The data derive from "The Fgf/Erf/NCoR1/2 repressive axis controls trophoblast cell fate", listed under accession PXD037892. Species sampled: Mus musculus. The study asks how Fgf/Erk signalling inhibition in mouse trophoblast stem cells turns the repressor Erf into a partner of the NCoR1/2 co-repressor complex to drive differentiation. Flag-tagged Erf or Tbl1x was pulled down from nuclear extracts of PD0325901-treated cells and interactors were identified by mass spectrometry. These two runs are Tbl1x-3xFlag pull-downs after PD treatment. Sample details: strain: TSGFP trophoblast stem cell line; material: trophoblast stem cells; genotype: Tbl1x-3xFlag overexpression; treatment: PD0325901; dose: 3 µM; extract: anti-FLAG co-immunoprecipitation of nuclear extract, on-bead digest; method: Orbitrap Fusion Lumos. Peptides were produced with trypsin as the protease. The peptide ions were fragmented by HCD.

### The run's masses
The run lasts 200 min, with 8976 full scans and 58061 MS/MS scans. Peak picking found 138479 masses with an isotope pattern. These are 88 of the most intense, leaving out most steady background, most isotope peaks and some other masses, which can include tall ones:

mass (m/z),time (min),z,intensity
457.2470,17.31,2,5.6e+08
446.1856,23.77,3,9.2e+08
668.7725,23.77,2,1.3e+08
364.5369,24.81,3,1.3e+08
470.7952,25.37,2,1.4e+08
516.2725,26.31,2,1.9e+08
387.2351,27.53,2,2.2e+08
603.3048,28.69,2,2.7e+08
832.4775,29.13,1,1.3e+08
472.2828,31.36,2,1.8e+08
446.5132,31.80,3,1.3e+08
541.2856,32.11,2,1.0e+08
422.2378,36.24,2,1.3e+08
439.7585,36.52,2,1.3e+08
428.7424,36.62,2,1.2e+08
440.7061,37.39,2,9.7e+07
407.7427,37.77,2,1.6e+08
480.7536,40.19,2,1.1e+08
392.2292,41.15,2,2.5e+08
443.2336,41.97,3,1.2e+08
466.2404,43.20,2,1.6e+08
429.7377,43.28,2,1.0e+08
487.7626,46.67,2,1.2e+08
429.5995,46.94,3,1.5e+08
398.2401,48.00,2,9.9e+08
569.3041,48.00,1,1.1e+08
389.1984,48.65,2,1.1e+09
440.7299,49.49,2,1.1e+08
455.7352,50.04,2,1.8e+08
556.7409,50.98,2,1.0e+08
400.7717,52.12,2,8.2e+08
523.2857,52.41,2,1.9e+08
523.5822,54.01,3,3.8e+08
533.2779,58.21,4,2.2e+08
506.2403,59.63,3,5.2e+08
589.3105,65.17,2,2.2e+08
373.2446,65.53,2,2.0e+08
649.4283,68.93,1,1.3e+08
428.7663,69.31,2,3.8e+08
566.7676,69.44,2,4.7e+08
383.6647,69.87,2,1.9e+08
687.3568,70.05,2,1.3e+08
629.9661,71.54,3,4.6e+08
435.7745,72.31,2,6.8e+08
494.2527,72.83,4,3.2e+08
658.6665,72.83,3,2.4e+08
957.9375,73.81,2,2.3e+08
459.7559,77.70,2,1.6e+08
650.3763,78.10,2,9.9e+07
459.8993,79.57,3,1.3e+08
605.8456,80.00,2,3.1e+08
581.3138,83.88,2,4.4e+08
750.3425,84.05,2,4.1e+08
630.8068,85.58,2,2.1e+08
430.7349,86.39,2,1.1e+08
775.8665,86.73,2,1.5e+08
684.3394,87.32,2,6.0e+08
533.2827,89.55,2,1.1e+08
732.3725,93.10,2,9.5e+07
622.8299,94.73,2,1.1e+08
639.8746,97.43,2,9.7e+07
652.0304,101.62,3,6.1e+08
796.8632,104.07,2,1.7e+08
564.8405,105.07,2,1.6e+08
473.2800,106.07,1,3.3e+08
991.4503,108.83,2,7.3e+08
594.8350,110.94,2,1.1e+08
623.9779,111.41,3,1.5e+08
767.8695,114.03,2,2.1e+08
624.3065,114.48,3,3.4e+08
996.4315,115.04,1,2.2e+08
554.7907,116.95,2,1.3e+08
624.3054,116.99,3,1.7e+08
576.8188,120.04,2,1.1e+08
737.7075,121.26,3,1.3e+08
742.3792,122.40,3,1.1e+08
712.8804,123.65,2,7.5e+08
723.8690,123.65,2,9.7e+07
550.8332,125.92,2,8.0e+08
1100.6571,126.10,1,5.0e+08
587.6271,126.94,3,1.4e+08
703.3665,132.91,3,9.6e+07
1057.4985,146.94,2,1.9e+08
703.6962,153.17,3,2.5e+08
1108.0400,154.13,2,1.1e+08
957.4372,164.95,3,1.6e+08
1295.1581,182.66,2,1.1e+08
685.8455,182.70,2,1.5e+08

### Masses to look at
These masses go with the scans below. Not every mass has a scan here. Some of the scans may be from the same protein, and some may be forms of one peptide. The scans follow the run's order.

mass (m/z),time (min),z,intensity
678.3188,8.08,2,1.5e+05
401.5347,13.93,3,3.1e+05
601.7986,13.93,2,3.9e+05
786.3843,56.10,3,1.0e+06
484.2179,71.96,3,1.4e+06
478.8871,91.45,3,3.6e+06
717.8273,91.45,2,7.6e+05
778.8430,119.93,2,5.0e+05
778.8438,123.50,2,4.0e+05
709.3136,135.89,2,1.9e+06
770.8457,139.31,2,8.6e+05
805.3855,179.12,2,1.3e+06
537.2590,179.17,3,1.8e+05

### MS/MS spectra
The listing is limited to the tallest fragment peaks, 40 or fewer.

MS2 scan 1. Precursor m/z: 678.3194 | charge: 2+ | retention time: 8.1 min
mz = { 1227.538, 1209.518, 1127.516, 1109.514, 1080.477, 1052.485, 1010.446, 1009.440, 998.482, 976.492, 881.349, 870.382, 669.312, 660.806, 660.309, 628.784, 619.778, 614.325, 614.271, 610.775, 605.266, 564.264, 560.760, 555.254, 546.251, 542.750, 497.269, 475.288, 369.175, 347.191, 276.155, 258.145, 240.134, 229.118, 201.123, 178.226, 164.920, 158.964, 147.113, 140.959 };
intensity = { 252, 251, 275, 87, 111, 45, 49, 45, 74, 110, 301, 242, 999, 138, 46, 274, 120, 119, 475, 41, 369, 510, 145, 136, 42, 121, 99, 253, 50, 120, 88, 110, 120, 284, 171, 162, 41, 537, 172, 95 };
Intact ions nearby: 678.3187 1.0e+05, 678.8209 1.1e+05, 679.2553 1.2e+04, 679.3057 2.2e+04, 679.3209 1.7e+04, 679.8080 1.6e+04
First choice: VEEKEEDKAEK with a sodium ion in place of a proton (+21.982 Da); the site is not settled
Reliability: fairly confident, 90%
Runners-up: none found
Source protein: Nuclear receptor corepressor 1 (Ncor1, Q60974)
Marked peaks:
- 669.312: parent-18^2
- 564.264: y(9)^2
- 605.266: b(10)^2
- 881.349: b(7)
- 229.118: b(2)
- 1127.516: y(9)
- 628.784: y(10)^2
- 475.288: y(4)
- 1209.518: b(10)
- 870.382: y(7)
- 147.113: y(1)
- 201.123: a(2)
- 555.254: y(9)-18^2
- 619.778: y(10)-18^2
- 347.191: y(3)
- 1080.477: b(9)
- 258.145: y(2)-18
- 276.155: y(2)
- 1109.514: y(9)-18
- 998.482: y(8)
- 1010.446: b(8)+i
- 1052.485: a(9)
- 1009.440: b(8)

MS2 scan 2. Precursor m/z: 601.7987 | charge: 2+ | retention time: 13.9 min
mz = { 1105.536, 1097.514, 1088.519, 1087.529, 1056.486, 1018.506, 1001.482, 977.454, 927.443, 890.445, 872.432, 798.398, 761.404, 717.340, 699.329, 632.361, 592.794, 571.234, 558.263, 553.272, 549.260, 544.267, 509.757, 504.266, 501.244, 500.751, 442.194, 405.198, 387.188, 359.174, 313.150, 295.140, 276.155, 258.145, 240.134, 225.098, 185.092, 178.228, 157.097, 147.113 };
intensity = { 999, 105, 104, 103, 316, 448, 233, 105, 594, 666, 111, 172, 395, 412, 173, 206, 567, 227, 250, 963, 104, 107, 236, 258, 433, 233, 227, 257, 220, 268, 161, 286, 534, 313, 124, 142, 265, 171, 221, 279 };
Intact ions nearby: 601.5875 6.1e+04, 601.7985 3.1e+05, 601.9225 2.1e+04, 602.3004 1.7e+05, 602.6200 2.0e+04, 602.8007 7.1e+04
First choice: PSQEEKVEEK
Reliability: confident, 99%
Runners-up: none found
Source protein: Nuclear receptor corepressor 1 (Ncor1, Q60974)
Marked peaks:
- 1105.536: y(9)
- 553.272: y(9)^2
- 890.445: y(7)
- 927.443: b(8)
- 592.794: parent-18^2
- 276.155: y(2)
- 1018.506: y(8)
- 501.244: y(8)-17^2
- 761.404: y(6)
- 1056.486: b(9)
- 258.145: y(2)-18
- 295.140: b(3)-18
- 147.113: y(1)
- 185.092: b(2)
- 504.266: y(4)
- 405.198: y(3)
- 509.757: y(8)^2
- 500.751: y(8)-18^2
- 1001.482: y(8)-17
- 442.194: b(4)
- 571.234: b(5)
- 157.097: a(2)
- 387.188: y(3)-18
- 632.361: y(5)
- 699.329: b(6)
- 798.398: b(7)
- 313.150: b(3)
- 872.432: y(7)-18
- 544.267: y(9)-18^2
- 1088.519: y(9)-17
- 1087.529: y(9)-18

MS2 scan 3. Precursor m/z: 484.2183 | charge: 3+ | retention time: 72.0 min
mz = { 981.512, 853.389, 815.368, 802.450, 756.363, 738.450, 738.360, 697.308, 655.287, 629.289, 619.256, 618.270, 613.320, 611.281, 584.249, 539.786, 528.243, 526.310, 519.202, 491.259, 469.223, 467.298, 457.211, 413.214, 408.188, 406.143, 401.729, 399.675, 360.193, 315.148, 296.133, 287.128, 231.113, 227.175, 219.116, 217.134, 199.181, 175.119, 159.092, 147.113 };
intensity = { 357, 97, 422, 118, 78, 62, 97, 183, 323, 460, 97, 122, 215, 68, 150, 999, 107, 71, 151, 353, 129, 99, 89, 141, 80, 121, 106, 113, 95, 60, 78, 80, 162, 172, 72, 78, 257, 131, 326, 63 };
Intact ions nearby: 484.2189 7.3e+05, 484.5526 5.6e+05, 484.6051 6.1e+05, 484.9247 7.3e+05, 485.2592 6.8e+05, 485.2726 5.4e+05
First choice: QFM[+15.9949]NVWTDHEK
Reliability: confident, 99%
Runners-up: none found
Source protein: Nuclear receptor corepressor 1 (Ncor1, Q60974)
Marked peaks:
- 629.289: y(5)
- 815.368: y(6)
- 159.092: W immonium
- 519.202: b(4)-18
- 413.214: y(3)
- 618.270: b(5)-18
- 406.143: b(3)-17
- 399.675: y(6)-17^2
- 528.243: y(4)
- 619.256: b(5)-17
- 408.188: y(6)^2
- 611.281: y(5)-18
- 147.113: y(1)
- 315.148: y(5)^2

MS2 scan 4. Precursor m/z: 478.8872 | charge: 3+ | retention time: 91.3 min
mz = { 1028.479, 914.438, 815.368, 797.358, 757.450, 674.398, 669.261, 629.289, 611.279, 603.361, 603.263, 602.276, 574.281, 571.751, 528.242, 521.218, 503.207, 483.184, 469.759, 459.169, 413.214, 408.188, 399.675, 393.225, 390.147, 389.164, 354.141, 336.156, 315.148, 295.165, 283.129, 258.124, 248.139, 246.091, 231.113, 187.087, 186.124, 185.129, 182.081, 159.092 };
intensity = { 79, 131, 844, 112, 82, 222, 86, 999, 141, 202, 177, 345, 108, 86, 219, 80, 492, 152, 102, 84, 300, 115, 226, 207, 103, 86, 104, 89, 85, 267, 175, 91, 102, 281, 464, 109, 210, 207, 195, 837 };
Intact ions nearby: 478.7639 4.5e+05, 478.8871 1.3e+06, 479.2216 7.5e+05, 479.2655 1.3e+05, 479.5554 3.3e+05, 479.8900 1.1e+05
Relative to scan 3, the neutral mass is about 15.99 Da lighter. Shared peaks include that scan's y(3), y(4), y(5), y(5)^2, y(6) and y(6)^2.
First choice: QFMNVWTDHEK
Reliability: confident, 99%
Runners-up: none found
Source protein: Nuclear receptor corepressor 1 (Ncor1, Q60974)
Marked peaks:
- 629.289: y(5)
- 815.368: y(6)
- 159.092: W immonium
- 503.207: b(4)-18
- 602.276: b(5)-18
- 413.214: y(3)
- 246.091: MN internal
- 399.675: y(6)-17^2
- 528.242: y(4)
- 603.263: b(5)-17
- 483.184: TDHE internal
- 611.279: y(5)-18
- 914.438: y(7)
- 408.188: y(6)^2
- 797.358: y(6)-18
- 354.141: TDH internal
- 390.147: b(3)-17
- 248.139: a(2)
- 258.124: b(2)-18
- 389.164: b(3)-18
- 315.148: y(5)^2
- 521.218: b(4)
- 1028.479: y(8)

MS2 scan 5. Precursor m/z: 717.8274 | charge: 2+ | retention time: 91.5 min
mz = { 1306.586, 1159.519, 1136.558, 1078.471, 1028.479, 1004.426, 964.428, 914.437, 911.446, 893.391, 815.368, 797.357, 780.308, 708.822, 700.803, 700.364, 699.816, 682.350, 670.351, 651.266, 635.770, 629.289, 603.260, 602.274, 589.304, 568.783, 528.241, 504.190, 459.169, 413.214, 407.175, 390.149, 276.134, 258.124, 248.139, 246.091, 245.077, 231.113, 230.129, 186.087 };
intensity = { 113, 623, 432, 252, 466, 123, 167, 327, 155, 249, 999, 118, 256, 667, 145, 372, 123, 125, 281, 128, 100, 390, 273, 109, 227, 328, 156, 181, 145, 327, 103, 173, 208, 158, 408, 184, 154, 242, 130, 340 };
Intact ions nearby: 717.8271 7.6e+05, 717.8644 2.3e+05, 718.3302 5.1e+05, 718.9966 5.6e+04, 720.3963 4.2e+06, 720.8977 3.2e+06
Same neutral mass as scan 4, in a different charge state and at about the same time. The peaks in common include scan 4's y(3), y(4), y(5), y(6), y(7) and y(8).
First choice: QFMNVWTDHEK
Reliability: confident, 99%
Runners-up: none found
Source protein: Nuclear receptor corepressor 1 (Ncor1, Q60974)
Marked peaks:
- 815.368: y(6)
- 708.822: parent-18^2
- 1028.479: y(8)
- 248.139: a(2)
- 629.289: y(5)
- 413.214: y(3)
- 914.437: y(7)
- 603.260: b(5)-17
- 276.134: b(2)
- 246.091: MN internal
- 504.190: b(4)-17
- 390.149: b(3)-17
- 258.124: b(2)-18
- 528.241: y(4)
- 1004.426: b(8)-18
- 797.357: y(6)-18
- 1306.586: y(10)
- 602.274: b(5)-18
- 407.175: b(3)
- 635.770: b(10)-18^2

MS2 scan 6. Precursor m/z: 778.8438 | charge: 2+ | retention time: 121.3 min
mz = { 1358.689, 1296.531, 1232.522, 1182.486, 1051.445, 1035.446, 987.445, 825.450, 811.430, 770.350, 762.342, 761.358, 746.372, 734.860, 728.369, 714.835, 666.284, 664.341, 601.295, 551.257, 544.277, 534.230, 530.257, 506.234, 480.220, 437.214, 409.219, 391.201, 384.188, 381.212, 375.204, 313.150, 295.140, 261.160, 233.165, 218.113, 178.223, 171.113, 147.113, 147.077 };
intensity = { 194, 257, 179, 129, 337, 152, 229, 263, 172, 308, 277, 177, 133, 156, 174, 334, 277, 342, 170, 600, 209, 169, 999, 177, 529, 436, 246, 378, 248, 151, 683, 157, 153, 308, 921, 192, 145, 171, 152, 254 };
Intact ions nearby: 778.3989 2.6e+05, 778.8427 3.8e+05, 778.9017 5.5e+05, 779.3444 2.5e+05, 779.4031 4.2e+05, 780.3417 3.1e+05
First choice: FINMN[+0.9840]GLMEDPM[+15.9949]K
Reliability: tentative, 60%
Runners-up: none found
Source protein: Nuclear receptor corepressor 1 (Ncor1, Q60974), if the peptide is right
Marked peaks:
- 233.165: a(2)
- 375.204: b(3)
- 391.201: y(3)
- 261.160: b(2)
- 1296.531: y(11)
- 987.445: y(9)-64
- 1232.522: y(11)-64
- 147.113: y(1)
- 1182.486: y(10)

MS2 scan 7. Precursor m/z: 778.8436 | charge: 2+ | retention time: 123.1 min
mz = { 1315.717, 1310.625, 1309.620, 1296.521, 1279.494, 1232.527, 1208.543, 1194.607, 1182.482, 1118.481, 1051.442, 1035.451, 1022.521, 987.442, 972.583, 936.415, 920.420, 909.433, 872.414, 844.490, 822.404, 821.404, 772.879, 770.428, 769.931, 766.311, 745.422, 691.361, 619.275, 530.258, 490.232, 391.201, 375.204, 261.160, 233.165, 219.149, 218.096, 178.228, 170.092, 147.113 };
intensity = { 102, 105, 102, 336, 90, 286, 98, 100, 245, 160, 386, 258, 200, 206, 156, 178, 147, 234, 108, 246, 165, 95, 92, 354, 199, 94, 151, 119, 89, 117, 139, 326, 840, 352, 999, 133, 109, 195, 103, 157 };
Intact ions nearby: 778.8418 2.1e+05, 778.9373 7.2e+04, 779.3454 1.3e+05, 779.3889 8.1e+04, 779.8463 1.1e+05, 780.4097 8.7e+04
First choice: FINMN[+0.9840]GLM[+15.9949]EDPMK
Reliability: confident, 98%
Runners-up: none found
Source protein: Nuclear receptor corepressor 1 (Ncor1, Q60974)
Marked peaks:
- 233.165: a(2)
- 375.204: b(3)
- 1051.442: y(9)
- 261.160: b(2)
- 1296.521: y(11)
- 1232.527: y(11)-64
- 1182.482: b(10)
- 987.442: y(9)-64
- 936.415: y(8)
- 1118.481: y(10)-64
- 147.113: y(1)
- 490.232: y(4)
- 872.414: y(8)-64
- 766.311: y(6)
- 1279.494: y(11)-17
- 619.275: y(5)

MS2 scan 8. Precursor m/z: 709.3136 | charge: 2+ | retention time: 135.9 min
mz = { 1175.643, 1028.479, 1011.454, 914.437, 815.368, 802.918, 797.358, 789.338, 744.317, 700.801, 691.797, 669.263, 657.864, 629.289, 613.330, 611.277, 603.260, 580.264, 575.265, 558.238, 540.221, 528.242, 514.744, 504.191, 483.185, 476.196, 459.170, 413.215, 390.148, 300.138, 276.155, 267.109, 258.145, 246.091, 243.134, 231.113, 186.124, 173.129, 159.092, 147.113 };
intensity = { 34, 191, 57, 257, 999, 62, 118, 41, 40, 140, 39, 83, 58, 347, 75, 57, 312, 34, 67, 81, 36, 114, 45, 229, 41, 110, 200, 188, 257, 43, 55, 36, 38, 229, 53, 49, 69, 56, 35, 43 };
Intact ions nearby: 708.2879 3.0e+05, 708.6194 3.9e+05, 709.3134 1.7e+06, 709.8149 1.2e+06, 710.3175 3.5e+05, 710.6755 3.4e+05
Compared with scan 4, this peptide measures about 17.03 Da lighter. Shared peaks include that scan's y(3), y(4), y(5), y(6), y(7) and y(8). Moved by the same mass: scan 4's b(4) to 504.191.
First choice: [-17.0265]-QFMNVWTDHEK
Reliability: confident, 99%
Runners-up: none found
Source protein: Nuclear receptor corepressor 1 (Ncor1, Q60974)
Marked peaks:
- 815.368: y(6)
- 629.289: y(5)
- 603.260: b(5)
- 390.148: b(3)
- 914.437: y(7)
- 246.091: MN internal
- 504.191: b(4)
- 1028.479: y(8)
- 413.215: y(3)
- 700.801: parent-17^2
- 797.358: y(6)-18
- 528.242: y(4)
- 476.196: a(4)
- 575.265: a(5)
- 1011.454: y(8)-17
- 611.277: y(5)-18
- 276.155: y(2)
- 231.113: a(2)
- 514.744: y(8)^2
- 147.113: y(1)
- 483.185: TDHE internal
- 789.338: b(6)
- 258.145: y(2)-18
- 540.221: WTDH internal
- 267.109: HE internal
- 159.092: W immonium
- 580.264: y(9)^2

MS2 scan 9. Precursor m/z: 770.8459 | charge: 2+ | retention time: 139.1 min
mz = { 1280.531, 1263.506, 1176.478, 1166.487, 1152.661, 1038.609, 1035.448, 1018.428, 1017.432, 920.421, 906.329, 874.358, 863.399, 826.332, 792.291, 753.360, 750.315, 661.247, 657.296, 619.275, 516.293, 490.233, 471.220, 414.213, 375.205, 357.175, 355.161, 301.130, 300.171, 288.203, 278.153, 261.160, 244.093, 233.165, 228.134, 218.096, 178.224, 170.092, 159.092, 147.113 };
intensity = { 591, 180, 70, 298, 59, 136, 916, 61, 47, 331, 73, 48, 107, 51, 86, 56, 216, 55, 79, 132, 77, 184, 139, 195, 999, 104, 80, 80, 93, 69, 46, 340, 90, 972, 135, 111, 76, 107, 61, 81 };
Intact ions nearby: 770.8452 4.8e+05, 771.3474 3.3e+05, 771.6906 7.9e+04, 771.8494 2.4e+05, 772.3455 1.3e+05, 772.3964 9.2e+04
Against scan 7, the neutral mass is about 16.00 Da lighter. Recurring here: scan 7's b(2), b(3), y(1), y(4) and y(5). Shifted by that mass: that scan's b(10) to 1166.487, y(6) to 750.315, y(8) to 920.421, y(9) to 1035.448, y(11) to 1280.531.
First choice: FINMN[+0.9840]GLMEDPMK
Reliability: confident, 99%
Runners-up: none found
Source protein: Nuclear receptor corepressor 1 (Ncor1, Q60974)
Marked peaks:
- 375.205: b(3)
- 233.165: a(2)
- 1035.448: y(9)
- 1280.531: y(11)
- 261.160: b(2)
- 920.421: y(8)
- 1166.487: b(10)
- 750.315: y(6)
- 490.233: y(4)
- 1263.506: y(11)-17
- 228.134: IN internal
- 619.275: y(5)
- 863.399: y(7)
- 147.113: y(1)
- 1018.428: y(9)-17
- 1017.432: y(9)-18
- 278.153: y(2)

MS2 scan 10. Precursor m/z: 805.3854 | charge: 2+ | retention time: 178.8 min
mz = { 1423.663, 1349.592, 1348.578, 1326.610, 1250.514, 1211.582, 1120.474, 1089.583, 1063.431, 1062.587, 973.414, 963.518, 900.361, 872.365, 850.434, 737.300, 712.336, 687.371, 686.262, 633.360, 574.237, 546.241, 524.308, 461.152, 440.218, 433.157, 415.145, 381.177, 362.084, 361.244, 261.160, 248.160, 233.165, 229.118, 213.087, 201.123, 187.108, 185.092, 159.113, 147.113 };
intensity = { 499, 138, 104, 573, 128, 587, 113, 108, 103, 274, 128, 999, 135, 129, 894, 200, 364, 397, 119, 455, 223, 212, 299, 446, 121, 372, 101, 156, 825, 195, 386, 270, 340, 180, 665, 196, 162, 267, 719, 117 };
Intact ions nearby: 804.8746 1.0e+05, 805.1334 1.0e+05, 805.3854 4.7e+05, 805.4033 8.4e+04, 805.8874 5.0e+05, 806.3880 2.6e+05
First choice: SVPDC[+45.9877]VLYYYLTK
Reliability: confident, 99%
Runners-up: none found
Source protein: Nuclear receptor corepressor 1 (Ncor1, Q60974)
Marked peaks:
- 963.518: y(7)
- 850.434: y(6)
- 362.084: PDC[+45.9877] internal
- 159.113: a(2)
- 213.087: PD internal
- 1211.582: y(9)
- 1326.610: y(10)
- 1423.663: y(11)
- 461.152: VPDC[+45.9877] internal
- 687.371: y(5)
- 712.336: y(11)^2
- 524.308: y(4)
- 1062.587: y(8)
- 248.160: y(2)
- 185.092: PD-28 internal
- 574.237: PDC[+45.9877]VL internal
- 737.300: PDC[+45.9877]VLY internal
- 361.244: y(3)
- 187.108: b(2)
- 381.177: b(4)-18
- 440.218: LYY internal
- 147.113: y(1)

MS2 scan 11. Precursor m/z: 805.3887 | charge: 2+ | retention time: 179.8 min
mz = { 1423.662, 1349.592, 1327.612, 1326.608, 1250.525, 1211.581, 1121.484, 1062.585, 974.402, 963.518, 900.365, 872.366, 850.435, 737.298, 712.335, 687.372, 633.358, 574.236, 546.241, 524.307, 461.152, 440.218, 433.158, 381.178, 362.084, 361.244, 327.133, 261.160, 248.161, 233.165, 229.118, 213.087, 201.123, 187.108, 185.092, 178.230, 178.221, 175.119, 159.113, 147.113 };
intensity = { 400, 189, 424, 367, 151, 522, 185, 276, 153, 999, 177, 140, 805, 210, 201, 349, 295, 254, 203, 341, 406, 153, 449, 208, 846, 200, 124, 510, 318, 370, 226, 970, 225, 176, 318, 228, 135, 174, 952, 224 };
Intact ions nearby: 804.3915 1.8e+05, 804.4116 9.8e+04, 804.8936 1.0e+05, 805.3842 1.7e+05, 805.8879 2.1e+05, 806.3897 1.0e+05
The same precursor as scan 10. Shared peaks include scan 10's y(5), y(6), y(7), y(8), y(9), y(10), y(11) and y(11)^2.
First choice: SVPDC[+45.9877]VLYYYLTK
Reliability: confident, 99%
Runners-up: none found
Source protein: Nuclear receptor corepressor 1 (Ncor1, Q60974)
Marked peaks:
- 963.518: y(7)
- 213.087: PD internal
- 159.113: a(2)
- 362.084: PDC[+45.9877] internal
- 850.435: y(6)
- 1211.581: y(9)
- 1327.612: y(10)+i
- 461.152: VPDC[+45.9877] internal
- 1423.662: y(11)
- 1326.608: y(10)
- 687.372: y(5)
- 524.307: y(4)
- 248.161: y(2)
- 185.092: PD-28 internal
- 1062.585: y(8)
- 574.236: PDC[+45.9877]VL internal
- 147.113: y(1)
- 737.298: PDC[+45.9877]VLY internal
- 381.178: b(4)-18
- 712.335: y(11)^2
- 361.244: y(3)
- 187.108: b(2)
- 440.218: LYY internal
- 327.133: YY internal

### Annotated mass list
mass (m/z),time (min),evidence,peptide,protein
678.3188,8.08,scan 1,"VEEKEEDKAEK, carrying a sodium ion in place of a proton (+21.982 Da) at an undetermined site",Ncor1
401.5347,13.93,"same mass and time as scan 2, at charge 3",PSQEEKVEEK,Ncor1
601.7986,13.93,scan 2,PSQEEKVEEK,Ncor1
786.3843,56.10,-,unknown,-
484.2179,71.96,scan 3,QFM[+15.9949]NVWTDHEK,Ncor1
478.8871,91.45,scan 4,QFMNVWTDHEK,Ncor1
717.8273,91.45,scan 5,QFMNVWTDHEK,Ncor1
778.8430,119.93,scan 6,FINMN[+0.9840]GLMEDPM[+15.9949]K (uncertain),"Ncor1, if the peptide is right"
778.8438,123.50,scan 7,FINMN[+0.9840]GLM[+15.9949]EDPMK,Ncor1
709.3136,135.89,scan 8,[-17.0265]-QFMNVWTDHEK,Ncor1
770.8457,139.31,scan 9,FINMN[+0.9840]GLMEDPMK,Ncor1
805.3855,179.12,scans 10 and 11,SVPDC[+45.9877]VLYYYLTK,Ncor1
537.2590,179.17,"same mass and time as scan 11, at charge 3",SVPDC[+45.9877]VLYYYLTK,Ncor1

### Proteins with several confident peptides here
- Scans 1, 2, 3, 4, 5, 7, 8, 9, 10 and 11: 5 peptides of Nuclear receptor corepressor 1 (Ncor1, Q60974). These scans cover residues 417-429, 435-445, 470-482 and 508-524 of its 2453 residues. Scan 6 may belong here too.